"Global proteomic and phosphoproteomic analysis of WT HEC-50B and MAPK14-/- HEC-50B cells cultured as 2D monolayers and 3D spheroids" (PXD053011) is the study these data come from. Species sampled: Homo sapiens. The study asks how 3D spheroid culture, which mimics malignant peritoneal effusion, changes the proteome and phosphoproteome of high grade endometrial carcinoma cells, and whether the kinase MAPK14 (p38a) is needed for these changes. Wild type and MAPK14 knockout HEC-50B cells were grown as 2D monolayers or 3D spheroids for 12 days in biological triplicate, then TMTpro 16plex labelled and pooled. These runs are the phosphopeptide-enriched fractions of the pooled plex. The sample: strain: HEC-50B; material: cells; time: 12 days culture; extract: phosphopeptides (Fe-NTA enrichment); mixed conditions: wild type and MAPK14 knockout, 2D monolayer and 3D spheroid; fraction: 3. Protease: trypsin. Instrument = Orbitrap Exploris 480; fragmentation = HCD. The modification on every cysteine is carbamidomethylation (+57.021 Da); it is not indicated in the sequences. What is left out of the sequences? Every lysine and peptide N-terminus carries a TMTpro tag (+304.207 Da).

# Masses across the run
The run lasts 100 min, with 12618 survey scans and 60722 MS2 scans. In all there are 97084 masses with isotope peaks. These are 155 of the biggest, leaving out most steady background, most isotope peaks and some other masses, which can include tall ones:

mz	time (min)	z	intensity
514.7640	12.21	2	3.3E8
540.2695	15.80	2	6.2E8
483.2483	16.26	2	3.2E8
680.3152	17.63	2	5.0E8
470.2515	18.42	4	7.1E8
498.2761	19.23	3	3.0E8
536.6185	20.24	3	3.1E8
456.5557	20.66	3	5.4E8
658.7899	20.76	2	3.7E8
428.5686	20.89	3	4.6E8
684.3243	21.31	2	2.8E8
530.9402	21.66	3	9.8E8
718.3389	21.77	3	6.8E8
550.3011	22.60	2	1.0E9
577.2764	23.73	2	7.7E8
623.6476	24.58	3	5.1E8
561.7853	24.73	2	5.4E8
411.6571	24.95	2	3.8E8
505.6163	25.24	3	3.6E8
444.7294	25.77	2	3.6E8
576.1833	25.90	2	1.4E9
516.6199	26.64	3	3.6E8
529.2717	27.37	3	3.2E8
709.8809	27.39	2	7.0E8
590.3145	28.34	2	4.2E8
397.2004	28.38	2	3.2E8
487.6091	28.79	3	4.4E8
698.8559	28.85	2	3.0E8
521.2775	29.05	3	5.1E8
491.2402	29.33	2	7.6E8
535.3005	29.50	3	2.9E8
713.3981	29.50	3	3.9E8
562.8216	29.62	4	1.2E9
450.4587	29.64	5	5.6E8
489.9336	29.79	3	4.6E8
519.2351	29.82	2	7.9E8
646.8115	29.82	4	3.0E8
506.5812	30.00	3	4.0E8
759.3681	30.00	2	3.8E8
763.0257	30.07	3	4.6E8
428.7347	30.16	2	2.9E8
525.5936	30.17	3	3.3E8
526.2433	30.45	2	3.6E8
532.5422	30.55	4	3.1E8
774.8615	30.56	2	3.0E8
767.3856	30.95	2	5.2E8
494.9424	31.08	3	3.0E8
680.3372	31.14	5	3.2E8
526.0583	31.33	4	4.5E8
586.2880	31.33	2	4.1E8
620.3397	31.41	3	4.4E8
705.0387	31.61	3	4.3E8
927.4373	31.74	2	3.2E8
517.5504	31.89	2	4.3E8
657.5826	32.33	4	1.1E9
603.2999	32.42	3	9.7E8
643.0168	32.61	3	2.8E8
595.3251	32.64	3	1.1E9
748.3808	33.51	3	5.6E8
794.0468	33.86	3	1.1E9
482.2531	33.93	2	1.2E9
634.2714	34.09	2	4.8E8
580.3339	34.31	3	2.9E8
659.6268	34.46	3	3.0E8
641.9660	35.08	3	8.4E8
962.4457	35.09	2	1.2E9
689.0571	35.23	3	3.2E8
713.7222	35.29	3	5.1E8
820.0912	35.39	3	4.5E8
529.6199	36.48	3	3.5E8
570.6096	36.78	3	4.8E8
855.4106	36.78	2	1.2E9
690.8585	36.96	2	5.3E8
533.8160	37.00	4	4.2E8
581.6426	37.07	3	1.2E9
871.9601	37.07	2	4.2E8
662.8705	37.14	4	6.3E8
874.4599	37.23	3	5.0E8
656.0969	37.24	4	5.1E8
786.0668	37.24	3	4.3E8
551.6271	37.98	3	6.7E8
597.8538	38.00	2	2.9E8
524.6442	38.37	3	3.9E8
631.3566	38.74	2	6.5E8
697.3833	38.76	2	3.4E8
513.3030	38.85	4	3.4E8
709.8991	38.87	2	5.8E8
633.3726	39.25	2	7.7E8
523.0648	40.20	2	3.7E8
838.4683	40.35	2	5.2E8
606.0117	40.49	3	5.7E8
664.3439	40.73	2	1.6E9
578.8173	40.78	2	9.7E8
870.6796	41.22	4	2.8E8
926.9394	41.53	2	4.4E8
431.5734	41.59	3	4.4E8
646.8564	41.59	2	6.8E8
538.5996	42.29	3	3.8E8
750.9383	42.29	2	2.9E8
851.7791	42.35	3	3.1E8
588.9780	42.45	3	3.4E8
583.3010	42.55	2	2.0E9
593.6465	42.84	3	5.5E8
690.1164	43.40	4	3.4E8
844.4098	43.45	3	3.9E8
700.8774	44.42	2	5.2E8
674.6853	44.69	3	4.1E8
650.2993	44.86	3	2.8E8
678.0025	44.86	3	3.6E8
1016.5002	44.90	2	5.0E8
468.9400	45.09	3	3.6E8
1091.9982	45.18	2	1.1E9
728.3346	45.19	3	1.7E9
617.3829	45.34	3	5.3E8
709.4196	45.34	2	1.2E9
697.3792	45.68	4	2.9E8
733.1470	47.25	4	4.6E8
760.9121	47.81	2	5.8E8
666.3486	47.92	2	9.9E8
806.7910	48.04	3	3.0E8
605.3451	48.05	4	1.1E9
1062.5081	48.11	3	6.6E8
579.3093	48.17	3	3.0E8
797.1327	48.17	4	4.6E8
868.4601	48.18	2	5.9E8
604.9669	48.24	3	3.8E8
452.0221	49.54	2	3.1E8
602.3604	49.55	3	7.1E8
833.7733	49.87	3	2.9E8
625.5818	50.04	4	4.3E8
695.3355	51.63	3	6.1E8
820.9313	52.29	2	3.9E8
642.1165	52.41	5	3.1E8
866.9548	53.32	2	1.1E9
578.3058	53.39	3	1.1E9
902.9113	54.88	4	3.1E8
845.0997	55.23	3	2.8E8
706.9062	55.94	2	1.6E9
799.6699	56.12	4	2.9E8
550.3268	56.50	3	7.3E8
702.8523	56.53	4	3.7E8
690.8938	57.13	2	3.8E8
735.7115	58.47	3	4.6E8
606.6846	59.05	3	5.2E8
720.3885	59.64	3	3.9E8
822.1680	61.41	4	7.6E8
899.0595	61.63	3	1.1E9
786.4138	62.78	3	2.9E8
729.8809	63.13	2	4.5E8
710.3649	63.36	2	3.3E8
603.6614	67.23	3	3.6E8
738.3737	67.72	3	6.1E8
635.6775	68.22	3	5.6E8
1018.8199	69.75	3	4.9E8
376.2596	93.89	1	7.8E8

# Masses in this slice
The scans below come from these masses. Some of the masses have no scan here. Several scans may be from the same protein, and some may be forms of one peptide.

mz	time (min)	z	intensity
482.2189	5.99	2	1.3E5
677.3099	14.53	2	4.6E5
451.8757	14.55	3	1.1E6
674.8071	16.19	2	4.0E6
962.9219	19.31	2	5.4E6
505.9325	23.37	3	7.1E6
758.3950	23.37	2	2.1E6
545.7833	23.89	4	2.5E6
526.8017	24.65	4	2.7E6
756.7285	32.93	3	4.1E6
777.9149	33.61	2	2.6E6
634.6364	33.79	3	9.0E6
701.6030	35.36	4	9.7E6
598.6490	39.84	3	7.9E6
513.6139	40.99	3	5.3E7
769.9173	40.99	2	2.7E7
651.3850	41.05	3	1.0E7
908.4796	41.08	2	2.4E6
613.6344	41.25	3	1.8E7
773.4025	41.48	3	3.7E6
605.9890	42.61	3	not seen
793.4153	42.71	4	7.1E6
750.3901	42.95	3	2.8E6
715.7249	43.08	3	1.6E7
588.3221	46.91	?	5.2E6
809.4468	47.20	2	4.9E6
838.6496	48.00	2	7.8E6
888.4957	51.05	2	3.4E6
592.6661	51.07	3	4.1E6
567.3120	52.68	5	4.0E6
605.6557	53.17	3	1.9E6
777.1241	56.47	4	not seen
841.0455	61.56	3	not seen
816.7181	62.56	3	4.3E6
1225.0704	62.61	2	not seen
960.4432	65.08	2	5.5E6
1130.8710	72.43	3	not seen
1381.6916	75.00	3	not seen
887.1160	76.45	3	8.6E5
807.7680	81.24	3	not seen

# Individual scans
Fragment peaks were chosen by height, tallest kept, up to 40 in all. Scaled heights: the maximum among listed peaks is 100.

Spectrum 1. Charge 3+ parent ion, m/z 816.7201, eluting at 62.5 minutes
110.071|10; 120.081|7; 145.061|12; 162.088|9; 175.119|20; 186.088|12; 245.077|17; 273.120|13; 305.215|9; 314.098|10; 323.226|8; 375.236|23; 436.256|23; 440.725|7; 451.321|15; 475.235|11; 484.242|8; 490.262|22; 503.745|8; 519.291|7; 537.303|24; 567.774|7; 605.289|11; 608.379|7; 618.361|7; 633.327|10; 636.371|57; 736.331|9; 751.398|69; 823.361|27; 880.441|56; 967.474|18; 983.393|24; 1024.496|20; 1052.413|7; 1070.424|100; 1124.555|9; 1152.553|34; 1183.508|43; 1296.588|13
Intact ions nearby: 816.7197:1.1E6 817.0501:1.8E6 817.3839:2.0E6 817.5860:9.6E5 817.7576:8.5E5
Sequence: MTVDESGQLISCSMDDTVR (99%)
Source protein: WD repeat-containing protein 1 (WDR1, O75083)
Peak labels:
145.061 → internal SG
175.119 → y1+
186.088 → internal GQ
245.077 → internal DE
273.120 → internal SGQ
305.215 → whole tag
375.236 → y3+
436.256 → b1+
490.262 → y4+
519.291 → b2-H2O+
537.303 → b2+
605.289 → y5+
608.379 → a3+
618.361 → b3-H2O+
636.371 → b3+
736.331 → y6+
751.398 → b4+
823.361 → y7+
880.441 → b5+
967.474 → b6+
983.393 → y8+
1024.496 → b7+
1052.413 → y9-H2O+
1070.424 → y9+
1124.555 → a8+
1152.553 → b8+
1183.508 → y10+
1296.588 → y11+

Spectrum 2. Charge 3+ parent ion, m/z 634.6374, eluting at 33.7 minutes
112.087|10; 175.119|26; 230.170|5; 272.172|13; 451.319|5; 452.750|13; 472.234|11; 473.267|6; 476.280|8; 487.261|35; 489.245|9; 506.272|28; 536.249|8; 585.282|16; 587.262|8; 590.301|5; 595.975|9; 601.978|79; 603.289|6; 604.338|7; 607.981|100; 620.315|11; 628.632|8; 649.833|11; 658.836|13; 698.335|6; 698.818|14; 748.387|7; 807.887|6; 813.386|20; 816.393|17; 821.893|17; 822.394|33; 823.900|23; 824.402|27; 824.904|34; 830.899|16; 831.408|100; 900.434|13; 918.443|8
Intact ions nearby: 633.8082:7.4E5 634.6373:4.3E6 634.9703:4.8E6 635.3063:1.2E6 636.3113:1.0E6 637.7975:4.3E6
Sequence: GNQSGRS[Phospho]PNNPFSR (95%)
Source protein: Transcription termination factor 2 (TTF2, Q9UNY4)
Peak labels:
112.087 → R-NH3 immonium
175.119 → y1+
452.750 → b6++
476.280 → b2+
487.261 → b7-H3PO4++
489.245 → y4-NH3+
506.272 → y4+
536.249 → b7++
601.978 → p-H3PO4+++
603.289 → y5-NH3+
604.338 → b3+
620.315 → y5+
628.632 → p-H2O+++
649.833 → b10-H3PO4++
698.818 → b10++
748.387 → b5+
831.408 → y7+
900.434 → y8-H3PO4+

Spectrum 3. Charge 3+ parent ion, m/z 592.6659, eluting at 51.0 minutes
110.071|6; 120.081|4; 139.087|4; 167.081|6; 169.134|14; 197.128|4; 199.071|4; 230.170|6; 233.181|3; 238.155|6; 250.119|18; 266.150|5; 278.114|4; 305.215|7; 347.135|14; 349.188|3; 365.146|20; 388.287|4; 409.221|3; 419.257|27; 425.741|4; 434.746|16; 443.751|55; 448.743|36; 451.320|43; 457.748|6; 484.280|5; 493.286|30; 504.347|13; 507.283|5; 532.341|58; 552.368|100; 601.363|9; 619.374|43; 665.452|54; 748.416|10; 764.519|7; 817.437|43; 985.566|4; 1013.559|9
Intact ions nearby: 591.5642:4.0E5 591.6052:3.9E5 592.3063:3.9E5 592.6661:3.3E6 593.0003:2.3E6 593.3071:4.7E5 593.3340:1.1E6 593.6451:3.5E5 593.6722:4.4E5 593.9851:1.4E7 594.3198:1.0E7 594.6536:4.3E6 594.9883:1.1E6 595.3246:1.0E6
Sequence: NLSES[Phospho]PVITK (99%)
Source protein: Nucleosome-remodeling factor subunit BPTF (BPTF, Q12830)
Peak labels:
169.134 → internal PV-CO
197.128 → internal PV
305.215 → whole tag
419.257 → b1+
451.320 → y1+
504.347 → a2+
532.341 → b2+
552.368 → y2+
601.363 → b3-H2O+
619.374 → b3+
665.452 → y3+
748.416 → b4+
764.519 → y4+
817.437 → b5-H3PO4+
1013.559 → b7-H3PO4+

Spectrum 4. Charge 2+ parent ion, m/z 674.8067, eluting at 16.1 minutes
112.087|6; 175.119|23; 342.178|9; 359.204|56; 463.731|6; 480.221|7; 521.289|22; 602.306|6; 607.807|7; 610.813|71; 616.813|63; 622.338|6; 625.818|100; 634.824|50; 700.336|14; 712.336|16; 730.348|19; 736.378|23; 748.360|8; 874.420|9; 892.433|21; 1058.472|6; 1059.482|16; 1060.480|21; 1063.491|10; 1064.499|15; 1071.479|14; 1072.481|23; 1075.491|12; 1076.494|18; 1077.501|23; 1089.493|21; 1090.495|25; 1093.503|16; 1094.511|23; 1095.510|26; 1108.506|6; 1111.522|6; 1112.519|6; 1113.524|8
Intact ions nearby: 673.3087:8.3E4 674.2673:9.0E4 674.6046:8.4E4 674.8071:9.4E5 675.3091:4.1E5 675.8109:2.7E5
Sequence: TDTNSS[Phospho]PSR (90%) / TDTNS[Phospho]SPSR (5%)
Source protein: Cytoplasmic dynein 2 intermediate chain 1 (DYNC2I1, Q8WVS4)
Peak labels for the leading candidate:
112.087 → R-NH3 immonium
175.119 → y1+
342.178 → y3-NH3+
359.204 → y3+
521.289 → b2+
622.338 → b3+
625.818 → p-H3PO4++
730.348 → y7-H3PO4+
736.378 → b4+
892.433 → b6-H3PO4+

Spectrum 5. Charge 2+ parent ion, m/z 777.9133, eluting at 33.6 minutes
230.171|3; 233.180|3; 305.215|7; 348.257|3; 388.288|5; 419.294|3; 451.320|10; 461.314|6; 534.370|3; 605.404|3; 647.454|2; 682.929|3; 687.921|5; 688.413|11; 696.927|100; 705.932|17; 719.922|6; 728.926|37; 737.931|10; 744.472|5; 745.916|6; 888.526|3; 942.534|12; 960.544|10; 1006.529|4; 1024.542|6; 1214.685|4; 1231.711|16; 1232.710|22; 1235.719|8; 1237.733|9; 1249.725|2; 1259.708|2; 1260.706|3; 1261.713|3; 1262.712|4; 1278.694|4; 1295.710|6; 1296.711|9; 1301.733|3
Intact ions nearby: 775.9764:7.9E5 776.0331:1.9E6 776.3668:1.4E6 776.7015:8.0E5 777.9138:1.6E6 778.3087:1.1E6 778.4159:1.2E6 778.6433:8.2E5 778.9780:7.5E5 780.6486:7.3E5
Sequence: RTLS[Phospho]M[Oxidation]DK (65%) / RT[Phospho]LSM[Oxidation]DK (35%)
Source protein: ATP-dependent 6-phosphofructokinase, liver type (PFKL, P17858)
Peak labels for the leading candidate:
305.215 → whole tag
451.320 → y1+
461.314 → b1+
534.370 → a2+
647.454 → a3+
728.926 → p-H3PO4++
744.472 → b4-H3PO4+
745.916 → p-CH4SO++
1006.529 → b6-H3PO4+

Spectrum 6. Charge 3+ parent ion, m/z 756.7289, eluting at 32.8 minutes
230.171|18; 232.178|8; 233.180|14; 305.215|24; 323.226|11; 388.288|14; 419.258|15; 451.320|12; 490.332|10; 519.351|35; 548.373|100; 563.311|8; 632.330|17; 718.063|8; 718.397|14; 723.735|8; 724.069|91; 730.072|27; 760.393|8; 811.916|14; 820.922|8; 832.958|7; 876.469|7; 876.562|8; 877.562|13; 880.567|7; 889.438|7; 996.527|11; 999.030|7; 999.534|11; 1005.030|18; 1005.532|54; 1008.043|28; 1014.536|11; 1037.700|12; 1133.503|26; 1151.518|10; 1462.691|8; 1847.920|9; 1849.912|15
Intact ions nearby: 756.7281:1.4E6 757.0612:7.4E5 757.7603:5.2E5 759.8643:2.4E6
Sequence: NSGS[Phospho]QEEDGKPK (99%)
Source protein: Zinc finger CCCH domain-containing protein 8 (ZC3H8, Q8N5P1)
Peak labels:
305.215 → whole tag
419.258 → b1+
451.320 → y1+
490.332 → internal GK
519.351 → y4++
548.373 → y2+
563.311 → b3+
632.330 → b4-H3PO4+
724.069 → p-H3PO4+++
760.393 → b5-H3PO4+
811.916 → b10-H3PO4++
832.958 → y10-H3PO4++
876.469 → y11-H3PO4++
889.438 → b6-H3PO4+
1037.700 → y4+
1133.503 → b8-H3PO4+
1849.912 → y11+

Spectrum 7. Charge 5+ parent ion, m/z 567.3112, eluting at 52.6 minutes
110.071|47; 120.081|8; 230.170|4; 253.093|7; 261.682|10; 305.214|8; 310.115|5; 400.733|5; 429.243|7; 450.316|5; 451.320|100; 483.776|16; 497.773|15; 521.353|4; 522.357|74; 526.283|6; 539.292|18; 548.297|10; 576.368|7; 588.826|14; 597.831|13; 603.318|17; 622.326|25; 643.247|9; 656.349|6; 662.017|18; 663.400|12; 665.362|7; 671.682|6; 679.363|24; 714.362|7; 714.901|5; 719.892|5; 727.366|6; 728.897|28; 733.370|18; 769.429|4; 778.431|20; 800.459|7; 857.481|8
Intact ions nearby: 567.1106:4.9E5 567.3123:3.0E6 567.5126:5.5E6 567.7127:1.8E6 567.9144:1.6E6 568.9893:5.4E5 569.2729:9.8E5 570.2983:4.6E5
Sequence: TGISHGHTVYVVHDGFEGLAK (99%)
Source protein: ATP-dependent 6-phosphofructokinase, liver type (PFKL, P17858)
Peak labels:
110.071 → H immonium
120.081 → F immonium
253.093 → internal HD
261.682 → y2++
305.214 → whole tag
310.115 → internal HDG
400.733 → b5++
429.243 → b6++
451.320 → y1+
497.773 → b7++
522.357 → y2+
539.292 → b8-H2O++
548.297 → b8++
576.368 → b3+
588.826 → b9-H2O++
597.831 → b9++
603.318 → b14+++
622.326 → b15+++
663.400 → b4+
679.363 → b10++
714.362 → b17+++
719.892 → b11-H2O++
728.897 → b11++
733.370 → b18+++
769.429 → b12-H2O++
778.431 → b12++
800.459 → b5+
857.481 → b6+

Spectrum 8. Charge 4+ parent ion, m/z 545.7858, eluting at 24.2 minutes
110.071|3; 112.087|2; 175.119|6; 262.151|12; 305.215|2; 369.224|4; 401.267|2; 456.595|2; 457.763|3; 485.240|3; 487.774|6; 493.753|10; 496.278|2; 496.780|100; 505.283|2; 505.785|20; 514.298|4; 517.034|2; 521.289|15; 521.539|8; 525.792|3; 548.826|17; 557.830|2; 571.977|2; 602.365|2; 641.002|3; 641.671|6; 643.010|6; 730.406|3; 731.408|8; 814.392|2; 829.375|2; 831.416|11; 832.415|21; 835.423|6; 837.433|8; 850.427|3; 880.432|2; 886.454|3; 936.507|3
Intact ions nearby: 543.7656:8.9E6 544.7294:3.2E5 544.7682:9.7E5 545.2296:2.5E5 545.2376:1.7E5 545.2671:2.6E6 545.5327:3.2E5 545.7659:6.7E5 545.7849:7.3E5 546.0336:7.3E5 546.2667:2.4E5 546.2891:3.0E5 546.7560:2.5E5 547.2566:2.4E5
Sequence: GTHDRDPS[Phospho]EKPPR (90%)
Source protein: Cytoplasmic 60S subunit biogenesis factor ZNF622 (ZNF622, Q969S3)
Peak labels:
110.071 → H immonium
112.087 → R-NH3 immonium
175.119 → y1+
305.215 → whole tag
369.224 → y3+
401.267 → y4++
485.240 → b6-NH3++
493.753 → b6++
521.289 → p-H3PO4++++
521.539 → p-H3PO4++++ isotope
548.826 → y7-H3PO4++
850.427 → y11-H2O++

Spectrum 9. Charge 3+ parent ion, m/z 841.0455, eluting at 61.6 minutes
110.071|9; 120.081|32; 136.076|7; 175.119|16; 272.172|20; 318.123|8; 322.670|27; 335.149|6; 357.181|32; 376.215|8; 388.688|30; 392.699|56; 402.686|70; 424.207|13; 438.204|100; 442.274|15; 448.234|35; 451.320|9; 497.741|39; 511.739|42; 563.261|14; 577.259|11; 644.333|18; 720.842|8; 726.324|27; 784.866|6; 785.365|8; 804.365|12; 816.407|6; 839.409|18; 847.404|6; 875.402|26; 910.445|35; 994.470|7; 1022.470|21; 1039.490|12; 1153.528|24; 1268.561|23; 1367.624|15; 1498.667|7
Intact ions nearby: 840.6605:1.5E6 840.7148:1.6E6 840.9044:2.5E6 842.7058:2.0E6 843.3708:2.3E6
Sequence: not identified

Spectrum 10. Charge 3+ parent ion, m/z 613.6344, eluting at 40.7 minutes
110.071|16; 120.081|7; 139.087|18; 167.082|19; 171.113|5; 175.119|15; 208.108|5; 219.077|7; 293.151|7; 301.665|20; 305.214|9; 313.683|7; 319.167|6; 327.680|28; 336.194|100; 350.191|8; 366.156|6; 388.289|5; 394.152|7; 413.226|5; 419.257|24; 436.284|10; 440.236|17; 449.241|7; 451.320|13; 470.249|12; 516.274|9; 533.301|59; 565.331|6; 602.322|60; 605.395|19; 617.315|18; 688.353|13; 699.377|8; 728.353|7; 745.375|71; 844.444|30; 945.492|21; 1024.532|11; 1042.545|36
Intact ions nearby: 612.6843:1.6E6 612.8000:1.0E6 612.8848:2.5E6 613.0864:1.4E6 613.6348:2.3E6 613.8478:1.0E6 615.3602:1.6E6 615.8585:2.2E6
Sequence: NNS[Phospho]PPTVGAFGHTR (99%)
Source protein: Ankyrin repeat and LEM domain-containing protein 2 (ANKLE2, Q86XL3)
Peak labels:
110.071 → H immonium
120.081 → F immonium
175.119 → y1+
305.214 → whole tag
413.226 → y3+
419.257 → b1+
470.249 → y4+
516.274 → b2-NH3+
533.301 → b2+
602.322 → b3-H3PO4+
617.315 → y5+
688.353 → y6+
699.377 → b4-H3PO4+
728.353 → y7-NH3+
745.375 → y7+
844.444 → y8+
945.492 → y9+
1024.532 → y10-H2O+
1042.545 → y10+

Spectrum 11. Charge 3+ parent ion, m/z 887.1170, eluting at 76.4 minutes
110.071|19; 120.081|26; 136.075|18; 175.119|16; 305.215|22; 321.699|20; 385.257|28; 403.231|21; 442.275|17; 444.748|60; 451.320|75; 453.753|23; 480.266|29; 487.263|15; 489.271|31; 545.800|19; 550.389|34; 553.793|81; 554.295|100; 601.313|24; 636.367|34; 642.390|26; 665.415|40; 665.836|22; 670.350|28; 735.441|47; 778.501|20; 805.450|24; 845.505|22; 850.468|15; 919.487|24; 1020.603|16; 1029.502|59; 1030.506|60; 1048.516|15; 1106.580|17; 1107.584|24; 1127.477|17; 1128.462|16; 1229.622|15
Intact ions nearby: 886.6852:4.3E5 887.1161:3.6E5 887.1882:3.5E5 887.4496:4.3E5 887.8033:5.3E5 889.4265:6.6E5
Sequence: HSLYTAELITVPFDSES[Phospho]PIR (70%) / HSLYTAELITVPFDS[Phospho]ESPIR (25%)
Source protein: ATPase family AAA domain-containing protein 5 (ATAD5, Q96QE3)
Peak labels for the leading candidate:
110.071 → H immonium
120.081 → F immonium
136.075 → Y immonium
175.119 → y1+
305.215 → whole tag
321.699 → b3++
385.257 → y3+
403.231 → b4++
442.275 → b1+
444.748 → b5-H2O++
453.753 → b5++
480.266 → b6-H2O++
489.271 → b6++
553.793 → b7++
554.295 → b7++ isotope
642.390 → b3+
670.350 → y6-H3PO4+
805.450 → b4+
1029.502 → y9-H3PO4+
1030.506 → y9-H3PO4+ isotope
1106.580 → b7+
1127.477 → y9+
1229.622 → y11-H3PO4+

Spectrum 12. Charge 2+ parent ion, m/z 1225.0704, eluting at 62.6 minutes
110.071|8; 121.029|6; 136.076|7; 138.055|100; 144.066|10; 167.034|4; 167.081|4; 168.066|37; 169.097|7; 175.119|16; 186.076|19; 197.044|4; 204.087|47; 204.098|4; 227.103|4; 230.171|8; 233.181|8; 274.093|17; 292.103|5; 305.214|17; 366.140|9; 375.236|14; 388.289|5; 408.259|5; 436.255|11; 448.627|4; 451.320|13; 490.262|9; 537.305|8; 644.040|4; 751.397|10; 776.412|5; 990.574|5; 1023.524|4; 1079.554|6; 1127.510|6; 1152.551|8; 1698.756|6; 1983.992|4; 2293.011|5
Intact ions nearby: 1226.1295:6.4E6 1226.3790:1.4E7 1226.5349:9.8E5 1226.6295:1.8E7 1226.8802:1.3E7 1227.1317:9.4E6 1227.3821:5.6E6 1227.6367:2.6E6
Sequence: MTVDESGQLISCSMDDTVR at M+1 (90%)
Source protein: WD repeat-containing protein 1 (WDR1, O75083)
Peak labels:
175.119 → y1+
305.214 → whole tag
375.236 → y3+
408.259 → a1+
436.255 → b1+
490.262 → y4+
537.305 → b2+
751.397 → b4+
1152.551 → b8+

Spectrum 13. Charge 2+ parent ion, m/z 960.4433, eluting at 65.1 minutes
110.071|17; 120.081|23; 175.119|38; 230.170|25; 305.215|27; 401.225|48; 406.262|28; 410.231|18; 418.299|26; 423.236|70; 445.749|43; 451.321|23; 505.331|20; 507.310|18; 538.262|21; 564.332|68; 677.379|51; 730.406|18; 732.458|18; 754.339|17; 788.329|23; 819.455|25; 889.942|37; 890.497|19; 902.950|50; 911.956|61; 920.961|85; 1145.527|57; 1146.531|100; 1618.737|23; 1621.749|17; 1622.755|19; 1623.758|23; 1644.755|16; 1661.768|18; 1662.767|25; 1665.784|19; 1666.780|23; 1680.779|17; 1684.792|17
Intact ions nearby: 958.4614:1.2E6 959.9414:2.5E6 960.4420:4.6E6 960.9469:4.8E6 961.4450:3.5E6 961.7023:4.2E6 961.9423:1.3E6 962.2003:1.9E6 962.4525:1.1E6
Sequence: TTTS[Phospho]PFFSEDTFR (85%) / TTT[Phospho]SPFFSEDTFR (10%)
Source protein: Zinc finger protein 827 (ZNF827, Q17R98)
Peak labels for the leading candidate:
120.081 → F immonium
175.119 → y1+
305.215 → whole tag
406.262 → b1+
423.236 → y3+
507.310 → b2+
538.262 → y4+
677.379 → b4-H3PO4+
754.339 → y6+
1145.527 → y9+

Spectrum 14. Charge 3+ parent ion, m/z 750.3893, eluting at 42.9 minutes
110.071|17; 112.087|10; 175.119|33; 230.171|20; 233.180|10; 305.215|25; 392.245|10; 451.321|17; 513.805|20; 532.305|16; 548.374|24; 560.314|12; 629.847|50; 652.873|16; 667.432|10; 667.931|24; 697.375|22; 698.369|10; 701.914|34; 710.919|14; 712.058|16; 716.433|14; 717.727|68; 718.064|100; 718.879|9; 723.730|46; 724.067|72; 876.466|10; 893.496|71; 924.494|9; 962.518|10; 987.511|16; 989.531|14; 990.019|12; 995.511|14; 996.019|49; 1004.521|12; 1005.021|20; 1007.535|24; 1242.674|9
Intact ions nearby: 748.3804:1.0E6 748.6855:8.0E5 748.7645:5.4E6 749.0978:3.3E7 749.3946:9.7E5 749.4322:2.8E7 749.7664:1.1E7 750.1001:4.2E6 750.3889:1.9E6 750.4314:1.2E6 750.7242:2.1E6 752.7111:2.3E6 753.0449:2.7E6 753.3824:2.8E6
Sequence: PGLGSPGRYS[Phospho]PVHGSQLR (90%)
Source protein: Ankyrin repeat and LEM domain-containing protein 2 (ANKLE2, Q86XL3)
Peak labels:
110.071 → H immonium
112.087 → R-NH3 immonium
175.119 → y1+
305.215 → whole tag
513.805 → b8++
560.314 → y5+
629.847 → b10-H3PO4++
697.375 → y6+
716.433 → b5+
717.727 → p-H3PO4+++
718.064 → p-H3PO4+++ isotope
876.466 → y8-NH3+
893.496 → y8+
962.518 → y9-H3PO4+

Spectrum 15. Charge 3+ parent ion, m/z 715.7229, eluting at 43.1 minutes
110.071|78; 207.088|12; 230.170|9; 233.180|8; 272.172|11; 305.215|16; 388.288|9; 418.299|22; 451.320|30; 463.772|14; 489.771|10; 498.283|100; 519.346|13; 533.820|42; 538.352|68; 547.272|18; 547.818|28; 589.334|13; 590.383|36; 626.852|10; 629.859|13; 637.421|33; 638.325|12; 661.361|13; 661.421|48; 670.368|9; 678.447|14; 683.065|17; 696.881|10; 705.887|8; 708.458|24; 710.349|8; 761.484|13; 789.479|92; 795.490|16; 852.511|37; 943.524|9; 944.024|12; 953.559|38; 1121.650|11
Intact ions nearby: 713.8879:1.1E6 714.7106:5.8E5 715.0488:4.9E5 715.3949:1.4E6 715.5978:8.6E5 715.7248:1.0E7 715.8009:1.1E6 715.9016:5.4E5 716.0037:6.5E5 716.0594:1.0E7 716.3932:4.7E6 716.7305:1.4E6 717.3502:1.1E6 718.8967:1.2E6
Sequence: ITAAQHS[Phospho]VTGSAVSK (99%)
Source protein: Phosphatidylinositol-binding clathrin assembly protein (PICALM, Q13492)
Peak labels:
110.071 → H immonium
305.215 → whole tag
418.299 → b1+
451.320 → y1+
463.772 → b6++
498.283 → b7-H3PO4++
519.346 → b2+
538.352 → y2+
547.272 → b7++
547.818 → b8-H3PO4++
590.383 → b3+
626.852 → b10-H3PO4++
629.859 → y10-H3PO4++
637.421 → y3+
638.325 → b9-H2O++
661.421 → b4+
670.368 → b11-H3PO4++
683.065 → p-H3PO4+++
705.887 → b12-H3PO4++
708.458 → y4+
710.349 → b11-H2O++
761.484 → a5+
789.479 → b5+
795.490 → y5+
852.511 → y6+
953.559 → y7+
1121.650 → y9-H3PO4+

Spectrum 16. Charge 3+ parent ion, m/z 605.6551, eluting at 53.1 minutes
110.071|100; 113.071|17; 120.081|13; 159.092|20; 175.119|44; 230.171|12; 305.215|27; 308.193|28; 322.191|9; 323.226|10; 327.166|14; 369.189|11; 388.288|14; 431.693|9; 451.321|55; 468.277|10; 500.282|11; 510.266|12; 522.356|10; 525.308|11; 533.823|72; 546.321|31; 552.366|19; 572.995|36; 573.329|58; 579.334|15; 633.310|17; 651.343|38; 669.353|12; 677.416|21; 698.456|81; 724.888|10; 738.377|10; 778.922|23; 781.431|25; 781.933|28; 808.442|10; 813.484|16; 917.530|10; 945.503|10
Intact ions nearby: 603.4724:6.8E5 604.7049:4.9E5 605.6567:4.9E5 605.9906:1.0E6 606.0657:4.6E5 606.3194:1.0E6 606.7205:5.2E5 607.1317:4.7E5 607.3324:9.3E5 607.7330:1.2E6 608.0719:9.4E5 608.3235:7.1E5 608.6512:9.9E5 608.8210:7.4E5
Sequence: YGGS[Phospho]PRDPVLTLR (99%)
Source protein: Ankyrin repeat and LEM domain-containing protein 2 (ANKLE2, Q86XL3)
Peak labels:
175.119 → y1+
305.215 → whole tag
369.189 → internal PRD
468.277 → b1+
510.266 → b7-H3PO4++
533.823 → y9++
572.995 → p-H3PO4+++
573.329 → p-H3PO4+++ isotope
651.343 → b4-H3PO4+
698.456 → y6+
813.484 → y7+

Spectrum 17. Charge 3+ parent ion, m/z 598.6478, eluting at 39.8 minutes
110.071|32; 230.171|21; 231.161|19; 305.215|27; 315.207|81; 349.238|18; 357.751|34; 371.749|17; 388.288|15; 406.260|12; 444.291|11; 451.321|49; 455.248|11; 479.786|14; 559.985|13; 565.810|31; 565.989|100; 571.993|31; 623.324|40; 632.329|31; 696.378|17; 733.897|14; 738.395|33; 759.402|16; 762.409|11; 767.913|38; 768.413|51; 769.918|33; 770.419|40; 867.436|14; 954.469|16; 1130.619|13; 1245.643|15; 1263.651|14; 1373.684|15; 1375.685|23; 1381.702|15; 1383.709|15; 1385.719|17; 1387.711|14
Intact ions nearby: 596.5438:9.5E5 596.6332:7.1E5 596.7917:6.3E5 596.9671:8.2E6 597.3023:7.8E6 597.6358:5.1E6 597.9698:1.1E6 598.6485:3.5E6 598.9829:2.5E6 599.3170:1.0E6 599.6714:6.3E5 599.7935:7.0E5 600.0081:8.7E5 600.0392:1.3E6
Sequence: RVS[Phospho]ISEGDDK (99%)
Source protein: rRNA 2'-O-methyltransferase fibrillarin (FBL, P22087)
Peak labels:
231.161 → b1++
305.215 → whole tag
315.207 → b3-H3PO4++
371.749 → b4-H3PO4++
451.321 → y1+
455.248 → b5-H2O++
479.786 → b6-H3PO4++
565.810 → b8-H3PO4++
565.989 → p-H3PO4+++
623.324 → b9-H3PO4++
738.395 → y4+
867.436 → y5+
954.469 → y6+
1130.619 → b8-H3PO4+
1245.643 → b9-H3PO4+

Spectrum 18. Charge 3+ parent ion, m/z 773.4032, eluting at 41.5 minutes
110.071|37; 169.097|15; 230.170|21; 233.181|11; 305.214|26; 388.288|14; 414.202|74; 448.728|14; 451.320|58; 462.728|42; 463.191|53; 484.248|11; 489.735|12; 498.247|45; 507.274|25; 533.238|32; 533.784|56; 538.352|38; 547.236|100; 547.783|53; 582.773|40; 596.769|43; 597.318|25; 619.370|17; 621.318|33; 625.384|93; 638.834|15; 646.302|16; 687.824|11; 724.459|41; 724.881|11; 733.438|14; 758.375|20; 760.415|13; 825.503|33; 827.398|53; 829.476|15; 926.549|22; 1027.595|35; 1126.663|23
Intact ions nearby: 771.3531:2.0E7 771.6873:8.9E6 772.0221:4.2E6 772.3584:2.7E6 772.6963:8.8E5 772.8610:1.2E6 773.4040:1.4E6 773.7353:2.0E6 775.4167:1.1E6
Sequence: SDNHS[Phospho]PAVVTTTVSSK (99%)
Source protein: Ankyrin repeat domain-containing protein 17 (ANKRD17, O75179)
Peak labels:
110.071 → H immonium
169.097 → internal PA
305.214 → whole tag
414.202 → b5-H3PO4++
451.320 → y1+
462.728 → b6-H3PO4++
463.191 → b5++
498.247 → b7-H3PO4++
507.274 → b2+
538.352 → y2+
547.236 → b7++
547.783 → b8-H3PO4++
596.769 → b8++
597.318 → b9-H3PO4++
621.318 → b3+
625.384 → y3+
646.302 → b9++
687.824 → b10-H2O++
724.459 → y4+
758.375 → b4+
825.503 → y5+
827.398 → b5-H3PO4+
926.549 → y6+
1027.595 → y7+
1126.663 → y8+

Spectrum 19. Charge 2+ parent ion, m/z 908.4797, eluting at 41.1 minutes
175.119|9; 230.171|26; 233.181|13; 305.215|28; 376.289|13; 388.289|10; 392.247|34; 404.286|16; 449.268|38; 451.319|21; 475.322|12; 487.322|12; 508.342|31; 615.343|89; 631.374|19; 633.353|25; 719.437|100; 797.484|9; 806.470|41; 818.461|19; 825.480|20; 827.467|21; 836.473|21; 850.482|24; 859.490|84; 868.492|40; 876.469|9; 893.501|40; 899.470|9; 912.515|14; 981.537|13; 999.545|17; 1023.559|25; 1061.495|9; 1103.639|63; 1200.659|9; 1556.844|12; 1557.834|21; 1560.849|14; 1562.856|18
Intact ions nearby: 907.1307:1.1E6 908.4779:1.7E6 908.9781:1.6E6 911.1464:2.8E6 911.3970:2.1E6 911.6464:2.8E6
Sequence: SGPS[Phospho]PLSSPNGK (99%)
Source protein: Ankyrin repeat domain-containing protein 17 (ANKRD17, O75179)
Peak labels:
305.215 → whole tag
392.247 → b1+
449.268 → b2+
451.319 → y1+
508.342 → y2+
615.343 → b4-H3PO4+
719.437 → y4+
806.470 → y5+
825.480 → b6-H3PO4+
859.490 → p-H3PO4++
876.469 → y6-NH3+
893.501 → y6+
899.470 → p-H2O++
912.515 → b7-H3PO4+
999.545 → b8-H3PO4+
1103.639 → y8+

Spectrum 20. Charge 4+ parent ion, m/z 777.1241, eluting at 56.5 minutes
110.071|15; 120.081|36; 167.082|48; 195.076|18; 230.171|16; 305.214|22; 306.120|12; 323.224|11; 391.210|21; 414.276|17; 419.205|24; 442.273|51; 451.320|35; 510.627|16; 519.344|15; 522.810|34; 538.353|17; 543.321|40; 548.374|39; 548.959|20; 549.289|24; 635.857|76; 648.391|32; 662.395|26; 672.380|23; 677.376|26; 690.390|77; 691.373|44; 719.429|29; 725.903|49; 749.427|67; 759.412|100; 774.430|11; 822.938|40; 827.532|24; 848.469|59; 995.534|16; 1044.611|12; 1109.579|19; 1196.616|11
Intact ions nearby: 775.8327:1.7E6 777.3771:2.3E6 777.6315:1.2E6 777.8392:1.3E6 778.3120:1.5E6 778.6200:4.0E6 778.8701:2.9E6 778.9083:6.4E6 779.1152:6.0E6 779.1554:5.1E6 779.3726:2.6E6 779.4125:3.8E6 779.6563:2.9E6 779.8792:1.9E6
Sequence: TLEAEFNSPS[Phospho]PPT[Phospho]PEPGEGPRK (95%)
Source protein: Shootin-1 (SHTN1, A0MZ66)
Peak labels:
120.081 → F immonium
305.214 → whole tag
451.320 → y1+
519.344 → b2+
522.810 → y7++
635.857 → y9++
648.391 → b3+
677.376 → y10-H3PO4++
719.429 → b4+
725.903 → y11-H3PO4++
774.430 → y12-H3PO4++
848.469 → b5+
995.534 → b6+
1044.611 → y7+
1109.579 → b7+
1196.616 → b8+

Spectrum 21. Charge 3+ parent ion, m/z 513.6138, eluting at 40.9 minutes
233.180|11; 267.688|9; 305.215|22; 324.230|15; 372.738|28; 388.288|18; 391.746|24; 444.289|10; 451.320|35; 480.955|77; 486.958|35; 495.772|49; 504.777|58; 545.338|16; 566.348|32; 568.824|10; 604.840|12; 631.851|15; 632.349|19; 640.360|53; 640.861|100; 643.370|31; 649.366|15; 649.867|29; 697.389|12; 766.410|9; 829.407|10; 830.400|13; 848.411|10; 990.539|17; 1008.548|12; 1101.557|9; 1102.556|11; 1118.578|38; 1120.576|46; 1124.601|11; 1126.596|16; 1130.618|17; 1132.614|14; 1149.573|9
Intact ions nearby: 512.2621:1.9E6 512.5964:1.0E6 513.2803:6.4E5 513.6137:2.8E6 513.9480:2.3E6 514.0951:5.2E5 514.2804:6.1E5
Sequence: RTLS[Phospho]MDK (99%)
Source protein: ATP-dependent 6-phosphofructokinase, liver type (PFKL, P17858)
Peak labels:
305.215 → whole tag
372.738 → b4-H3PO4++
451.320 → y1+
480.955 → p-H3PO4+++
495.772 → b6-H3PO4++
545.338 → b2-NH3+
566.348 → y2+
697.389 → y3+
766.410 → y4-H3PO4+
990.539 → b6-H3PO4+

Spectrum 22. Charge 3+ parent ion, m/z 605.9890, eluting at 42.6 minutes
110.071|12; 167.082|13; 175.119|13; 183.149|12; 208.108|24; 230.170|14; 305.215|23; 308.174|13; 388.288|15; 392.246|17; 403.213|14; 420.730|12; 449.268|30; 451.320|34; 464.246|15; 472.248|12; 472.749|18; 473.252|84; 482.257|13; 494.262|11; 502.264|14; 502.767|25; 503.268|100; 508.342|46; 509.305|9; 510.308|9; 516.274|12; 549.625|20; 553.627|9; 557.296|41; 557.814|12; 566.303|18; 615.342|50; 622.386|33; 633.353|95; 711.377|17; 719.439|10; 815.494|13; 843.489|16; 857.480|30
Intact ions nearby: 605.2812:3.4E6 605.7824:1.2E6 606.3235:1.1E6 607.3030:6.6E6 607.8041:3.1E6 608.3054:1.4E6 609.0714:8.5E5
The same neutral mass as scan 19, at another charge, but 2 min later. A modification may sit on another residue here, which would move the fragments between the two sites. Recurring here: that scan's b1+, b2+, y1+, y2+ and y4+.
Sequence: SGPSPLSS[Phospho]PNGK (85%) / SGPSPLS[Phospho]SPNGK (15%)
Source protein: Ankyrin repeat domain-containing protein 17 (ANKRD17, O75179)
Peak labels for the leading candidate:
305.215 → whole tag
392.246 → b1+
449.268 → b2+
451.320 → y1+
482.257 → internal PSPLS
508.342 → y2+
615.342 → b4-H2O+
622.386 → y3+
633.353 → b4+
719.439 → y4+
815.494 → a6+
843.489 → b6+

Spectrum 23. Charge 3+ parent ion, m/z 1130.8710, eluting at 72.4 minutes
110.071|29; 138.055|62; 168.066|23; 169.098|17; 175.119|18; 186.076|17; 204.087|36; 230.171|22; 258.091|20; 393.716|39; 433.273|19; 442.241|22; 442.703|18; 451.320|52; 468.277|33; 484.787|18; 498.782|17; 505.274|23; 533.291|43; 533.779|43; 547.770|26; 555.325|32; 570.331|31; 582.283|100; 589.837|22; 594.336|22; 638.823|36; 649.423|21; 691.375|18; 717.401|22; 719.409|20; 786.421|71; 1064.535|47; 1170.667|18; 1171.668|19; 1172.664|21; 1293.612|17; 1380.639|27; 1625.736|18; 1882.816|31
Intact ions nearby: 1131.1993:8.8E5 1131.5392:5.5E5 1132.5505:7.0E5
Sequence: QHFS[Phospho]PLSLLTPCSSASNDSSAQSVSSGVR (99%)
Source protein: Ankyrin repeat domain-containing protein 17 (ANKRD17, O75179)
Peak labels:
110.071 → H immonium
175.119 → y1+
258.091 → internal PC
393.716 → b4-H3PO4++
433.273 → b1+
442.241 → b5-H3PO4++
442.703 → b4++
498.782 → b6-H3PO4++
505.274 → y5+
547.770 → b6++
570.331 → b2+
582.283 → b7-H2O++
638.823 → b8-H2O++
691.375 → y7+
717.401 → b3+
786.421 → b4-H3PO4+
1064.535 → y11+
1293.612 → y13+
1380.639 → y14+
1625.736 → y17+
1882.816 → y19+

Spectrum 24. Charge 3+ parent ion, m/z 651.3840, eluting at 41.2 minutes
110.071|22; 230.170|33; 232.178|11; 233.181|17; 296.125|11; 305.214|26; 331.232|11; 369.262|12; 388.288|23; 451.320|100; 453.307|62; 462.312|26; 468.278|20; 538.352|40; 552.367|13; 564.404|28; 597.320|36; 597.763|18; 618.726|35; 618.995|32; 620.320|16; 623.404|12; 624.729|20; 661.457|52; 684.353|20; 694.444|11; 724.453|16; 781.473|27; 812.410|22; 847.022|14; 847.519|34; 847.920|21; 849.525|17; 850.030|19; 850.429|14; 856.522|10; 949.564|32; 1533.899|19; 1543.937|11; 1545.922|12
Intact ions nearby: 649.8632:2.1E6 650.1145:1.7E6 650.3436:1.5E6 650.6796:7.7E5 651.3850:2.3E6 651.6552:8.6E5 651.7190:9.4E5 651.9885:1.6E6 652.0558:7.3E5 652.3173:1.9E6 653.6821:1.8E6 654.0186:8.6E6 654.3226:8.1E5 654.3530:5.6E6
Sequence: KVS[Phospho]PASGVSK (99%)
Source protein: Transcription termination factor 2 (TTF2, Q9UNY4)
Peak labels:
305.214 → whole tag
369.262 → b1++
451.320 → y1+
453.307 → b3-H3PO4++
538.352 → y2+
618.726 → p-H3PO4+++
694.444 → y4+
781.473 → y5+
949.564 → y7+

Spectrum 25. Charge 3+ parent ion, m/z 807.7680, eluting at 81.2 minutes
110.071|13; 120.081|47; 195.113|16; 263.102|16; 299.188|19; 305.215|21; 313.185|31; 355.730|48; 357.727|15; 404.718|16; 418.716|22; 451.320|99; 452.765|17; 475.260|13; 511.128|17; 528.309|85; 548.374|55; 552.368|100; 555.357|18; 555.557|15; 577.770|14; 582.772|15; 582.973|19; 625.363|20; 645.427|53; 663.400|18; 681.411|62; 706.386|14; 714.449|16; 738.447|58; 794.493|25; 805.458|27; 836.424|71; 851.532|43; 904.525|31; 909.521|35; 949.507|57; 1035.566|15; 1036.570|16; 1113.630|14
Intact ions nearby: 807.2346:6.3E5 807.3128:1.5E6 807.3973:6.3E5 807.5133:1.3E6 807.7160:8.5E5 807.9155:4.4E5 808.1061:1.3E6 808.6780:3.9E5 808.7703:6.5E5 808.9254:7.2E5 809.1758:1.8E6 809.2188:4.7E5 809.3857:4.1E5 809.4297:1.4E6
Sequence: PGS[Phospho]PLLFDSTLDLETK (99%)
Source protein: Transcription termination factor 2 (TTF2, Q9UNY4)
Peak labels:
120.081 → F immonium
263.102 → internal FD
305.215 → whole tag
451.320 → y1+
528.309 → b3-H3PO4+
552.368 → y2+
625.363 → b4-H3PO4+
663.400 → y3-H2O+
681.411 → y3+
738.447 → b5-H3PO4+
794.493 → y4+
836.424 → b5+
851.532 → b6-H3PO4+
909.521 → y5+
949.507 → b6+
1113.630 → b8-H3PO4+

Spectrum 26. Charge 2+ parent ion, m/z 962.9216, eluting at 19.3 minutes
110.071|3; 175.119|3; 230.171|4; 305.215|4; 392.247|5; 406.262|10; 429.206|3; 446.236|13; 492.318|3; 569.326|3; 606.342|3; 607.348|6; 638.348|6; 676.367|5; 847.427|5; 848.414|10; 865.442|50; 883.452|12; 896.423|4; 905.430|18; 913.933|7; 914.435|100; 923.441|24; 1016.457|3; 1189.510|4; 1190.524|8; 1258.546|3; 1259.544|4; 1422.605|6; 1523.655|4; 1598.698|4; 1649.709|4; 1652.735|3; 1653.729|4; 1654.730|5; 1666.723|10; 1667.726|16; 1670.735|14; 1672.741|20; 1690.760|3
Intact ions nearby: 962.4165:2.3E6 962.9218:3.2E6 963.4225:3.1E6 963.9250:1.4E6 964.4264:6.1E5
Sequence: TYS[Phospho]SSGSSGGSHPSSR (85%) / other (15%)
Source protein: Abl interactor 2 (ABI2, Q9NYB9)
Peak labels:
110.071 → H immonium
175.119 → y1+
305.215 → whole tag
406.262 → b1+
429.206 → y4-NH3+
446.236 → y4+
569.326 → b2+
638.348 → b3-H3PO4+
913.933 → p-H3PO4++
1189.510 → y13+
1258.546 → y14-H3PO4+
1259.544 → y14-H3PO4+ isotope
1652.735 → b15-H3PO4+
1653.729 → b15-H3PO4+ isotope
1654.730 → b15-H3PO4+ 2nd isotope

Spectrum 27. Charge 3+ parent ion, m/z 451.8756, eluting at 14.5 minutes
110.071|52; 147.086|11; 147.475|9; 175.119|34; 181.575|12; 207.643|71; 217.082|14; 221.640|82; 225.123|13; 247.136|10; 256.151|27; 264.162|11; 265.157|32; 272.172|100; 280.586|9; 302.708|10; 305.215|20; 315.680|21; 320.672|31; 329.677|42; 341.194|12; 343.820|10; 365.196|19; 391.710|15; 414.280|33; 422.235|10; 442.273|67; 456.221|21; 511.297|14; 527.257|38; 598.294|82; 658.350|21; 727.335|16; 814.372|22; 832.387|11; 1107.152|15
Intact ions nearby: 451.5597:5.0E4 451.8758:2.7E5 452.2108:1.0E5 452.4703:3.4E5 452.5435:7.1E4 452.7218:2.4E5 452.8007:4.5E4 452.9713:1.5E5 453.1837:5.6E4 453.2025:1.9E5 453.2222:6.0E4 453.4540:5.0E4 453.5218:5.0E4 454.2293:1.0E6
Sequence: HSEAADS[Phospho]PR (99%)
Source protein: Transcription termination factor 2 (TTF2, Q9UNY4)
Peak labels:
110.071 → H immonium
175.119 → y1+
217.082 → internal SE
221.640 → b1++
256.151 → b2-H2O++
265.157 → b2++
272.172 → y2+
305.215 → whole tag
320.672 → b3-H2O++
329.677 → b3++
341.194 → y3-H3PO4+
365.196 → b4++
391.710 → b5-H2O++
414.280 → a1+
442.273 → b1+
456.221 → y4-H3PO4+
511.297 → b2-H2O+
527.257 → y5-H3PO4+
598.294 → y6-H3PO4+
658.350 → b3+
727.335 → y7-H3PO4+
814.372 → y8-H3PO4+

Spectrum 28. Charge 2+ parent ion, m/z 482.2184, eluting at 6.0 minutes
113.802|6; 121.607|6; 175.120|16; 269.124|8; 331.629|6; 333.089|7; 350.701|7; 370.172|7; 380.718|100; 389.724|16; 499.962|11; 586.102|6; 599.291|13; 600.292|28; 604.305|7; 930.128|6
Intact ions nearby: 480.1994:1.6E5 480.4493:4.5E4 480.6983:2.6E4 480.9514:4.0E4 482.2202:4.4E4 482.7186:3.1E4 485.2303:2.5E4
Sequence: no peptide assigned

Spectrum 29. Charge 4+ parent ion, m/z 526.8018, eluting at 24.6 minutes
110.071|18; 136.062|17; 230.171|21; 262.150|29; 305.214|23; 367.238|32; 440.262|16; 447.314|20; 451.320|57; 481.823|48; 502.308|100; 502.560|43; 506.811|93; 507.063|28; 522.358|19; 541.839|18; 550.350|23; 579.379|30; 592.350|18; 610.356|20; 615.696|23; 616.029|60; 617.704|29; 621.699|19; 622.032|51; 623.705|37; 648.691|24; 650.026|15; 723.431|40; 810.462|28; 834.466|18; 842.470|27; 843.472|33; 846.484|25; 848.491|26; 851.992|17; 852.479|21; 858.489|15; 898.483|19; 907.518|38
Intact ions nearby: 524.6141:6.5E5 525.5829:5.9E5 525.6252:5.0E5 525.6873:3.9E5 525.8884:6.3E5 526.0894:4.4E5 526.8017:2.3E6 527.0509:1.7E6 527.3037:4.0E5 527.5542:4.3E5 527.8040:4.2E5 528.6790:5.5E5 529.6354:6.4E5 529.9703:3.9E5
Sequence: KRS[Phospho]HPSGSGAK (99%)
Source protein: Shootin-1 (SHTN1, A0MZ66)
Peak labels:
110.071 → H immonium
305.214 → whole tag
447.314 → b2++
451.320 → y1+
481.823 → b3-H3PO4++
502.308 → p-H3PO4++++
502.560 → p-H3PO4++++ isotope
522.358 → y2+
550.350 → b4-H3PO4++
579.379 → y3+
723.431 → y5+
810.462 → y6+
907.518 → y7+

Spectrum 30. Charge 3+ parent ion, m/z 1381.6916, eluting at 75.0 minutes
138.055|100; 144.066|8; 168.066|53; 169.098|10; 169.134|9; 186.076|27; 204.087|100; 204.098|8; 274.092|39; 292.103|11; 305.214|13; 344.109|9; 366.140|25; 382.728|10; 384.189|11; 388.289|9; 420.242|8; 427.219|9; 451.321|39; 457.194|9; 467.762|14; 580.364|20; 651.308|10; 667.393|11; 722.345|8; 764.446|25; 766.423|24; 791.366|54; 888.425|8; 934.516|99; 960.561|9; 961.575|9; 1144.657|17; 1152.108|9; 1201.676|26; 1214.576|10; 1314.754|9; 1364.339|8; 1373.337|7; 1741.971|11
Sequence: unidentified

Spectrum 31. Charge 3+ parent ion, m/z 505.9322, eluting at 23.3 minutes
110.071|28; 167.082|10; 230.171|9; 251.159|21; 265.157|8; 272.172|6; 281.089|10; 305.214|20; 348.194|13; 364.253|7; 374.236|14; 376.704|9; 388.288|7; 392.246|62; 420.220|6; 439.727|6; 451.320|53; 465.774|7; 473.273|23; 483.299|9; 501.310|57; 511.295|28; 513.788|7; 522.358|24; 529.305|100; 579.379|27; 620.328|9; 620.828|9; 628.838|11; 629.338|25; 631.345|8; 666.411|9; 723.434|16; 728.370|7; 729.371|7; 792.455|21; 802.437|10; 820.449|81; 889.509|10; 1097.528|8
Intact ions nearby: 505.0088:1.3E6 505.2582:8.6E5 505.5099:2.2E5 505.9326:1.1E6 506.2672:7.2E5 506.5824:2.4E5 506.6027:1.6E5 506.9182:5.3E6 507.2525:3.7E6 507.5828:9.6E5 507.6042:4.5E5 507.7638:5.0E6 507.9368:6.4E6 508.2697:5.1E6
Compared with scan 29, the neutral mass is about 588.40 Da lighter. Shared peaks include that scan's y1+, y2+, y3+ and y5+.
Sequence: SHPS[Phospho]GSGAK (99%)
Source protein: Shootin-1 (SHTN1, A0MZ66)
Peak labels:
110.071 → H immonium
265.157 → b2++
305.214 → whole tag
348.194 → b4-H3PO4++
364.253 → a1+
376.704 → b5-H3PO4++
392.246 → b1+
420.220 → b6-H3PO4++
451.320 → y1+
473.273 → p-H3PO4+++
501.310 → a2+
511.295 → b2-H2O+
513.788 → y8-H3PO4++
522.358 → y2+
529.305 → b2+
579.379 → y3+
666.411 → y4+
723.434 → y5+
792.455 → y6-H3PO4+
889.509 → y7-H3PO4+

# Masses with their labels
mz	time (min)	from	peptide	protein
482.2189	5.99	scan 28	unknown	-
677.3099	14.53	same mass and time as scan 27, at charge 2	HSEAADS[Phospho]PR	TTF2
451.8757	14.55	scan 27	HSEAADS[Phospho]PR	TTF2
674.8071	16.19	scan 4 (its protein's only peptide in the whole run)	TDTNSS[Phospho]PSR (site uncertain)	DYNC2I1 (rests on one peptide)
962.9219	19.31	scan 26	TYS[Phospho]SSGSSGGSHPSSR	ABI2
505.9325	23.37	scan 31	SHPS[Phospho]GSGAK	SHTN1
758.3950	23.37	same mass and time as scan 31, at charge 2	SHPS[Phospho]GSGAK	SHTN1
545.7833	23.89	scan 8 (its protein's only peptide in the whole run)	GTHDRDPS[Phospho]EKPPR	ZNF622 (rests on one peptide)
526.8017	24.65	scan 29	KRS[Phospho]HPSGSGAK	SHTN1
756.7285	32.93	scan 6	NSGS[Phospho]QEEDGKPK	ZC3H8
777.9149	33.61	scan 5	RTLS[Phospho]M[Oxidation]DK (site uncertain)	PFKL
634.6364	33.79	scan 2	GNQSGRS[Phospho]PNNPFSR	TTF2
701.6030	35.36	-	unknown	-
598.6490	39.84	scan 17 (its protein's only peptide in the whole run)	RVS[Phospho]ISEGDDK	FBL (rests on one peptide)
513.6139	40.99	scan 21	RTLS[Phospho]MDK	PFKL
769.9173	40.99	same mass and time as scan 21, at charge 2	RTLS[Phospho]MDK	PFKL
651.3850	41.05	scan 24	KVS[Phospho]PASGVSK	TTF2
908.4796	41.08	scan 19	SGPS[Phospho]PLSSPNGK	ANKRD17
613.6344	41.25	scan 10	NNS[Phospho]PPTVGAFGHTR	ANKLE2
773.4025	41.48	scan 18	SDNHS[Phospho]PAVVTTTVSSK	ANKRD17
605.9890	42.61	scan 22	SGPSPLSS[Phospho]PNGK (site uncertain)	ANKRD17
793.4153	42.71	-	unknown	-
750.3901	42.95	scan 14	PGLGSPGRYS[Phospho]PVHGSQLR	ANKLE2
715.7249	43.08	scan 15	ITAAQHS[Phospho]VTGSAVSK	PICALM
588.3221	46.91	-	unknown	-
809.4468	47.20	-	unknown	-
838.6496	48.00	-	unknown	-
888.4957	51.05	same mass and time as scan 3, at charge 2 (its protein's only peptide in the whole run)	NLSES[Phospho]PVITK	BPTF (rests on one peptide)
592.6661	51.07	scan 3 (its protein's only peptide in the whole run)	NLSES[Phospho]PVITK	BPTF (rests on one peptide)
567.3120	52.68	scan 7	TGISHGHTVYVVHDGFEGLAK	PFKL
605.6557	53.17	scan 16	YGGS[Phospho]PRDPVLTLR	ANKLE2
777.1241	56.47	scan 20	TLEAEFNSPS[Phospho]PPT[Phospho]PEPGEGPRK	SHTN1
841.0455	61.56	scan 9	unknown	-
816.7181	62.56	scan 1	MTVDESGQLISCSMDDTVR	WDR1
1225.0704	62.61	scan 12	MTVDESGQLISCSMDDTVR at M+1	WDR1
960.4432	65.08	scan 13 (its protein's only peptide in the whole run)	TTTS[Phospho]PFFSEDTFR (site uncertain)	ZNF827 (rests on one peptide)
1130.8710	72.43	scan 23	QHFS[Phospho]PLSLLTPCSSASNDSSAQSVSSGVR	ANKRD17
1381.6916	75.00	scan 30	unknown	-
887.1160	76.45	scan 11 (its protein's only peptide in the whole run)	HSLYTAELITVPFDSES[Phospho]PIR (site uncertain)	ATAD5 (rests on one peptide)
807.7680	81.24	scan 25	PGS[Phospho]PLLFDSTLDLETK	TTF2

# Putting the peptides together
- Scans 2, 24, 25 and 27: 4 peptides of Transcription termination factor 2 (TTF2, Q9UNY4). These scans cover residues 366-381, 394-403, 877-890 and 902-910 of its 1162 residues.
- Scans 5, 7 and 21: 2 peptides of ATP-dependent 6-phosphofructokinase, liver type (PFKL, P17858). These scans cover residues 424-444 and 772-778 of its 780 residues.
- Scans 10, 14 and 16: 3 peptides of Ankyrin repeat and LEM domain-containing protein 2 (ANKLE2, Q86XL3). These scans cover residues 509-521, 660-673 and 910-927 of its 938 residues.
- Scans 18, 19, 22 and 23: 3 peptides of Ankyrin repeat domain-containing protein 17 (ANKRD17, O75179). These scans cover residues 1635-1650, 1693-1704 and 2370-2398 of its 2603 residues.
- Scans 20, 29 and 31: 3 peptides of Shootin-1 (SHTN1, A0MZ66). These scans cover residues 379-389 and 525-546 of its 631 residues.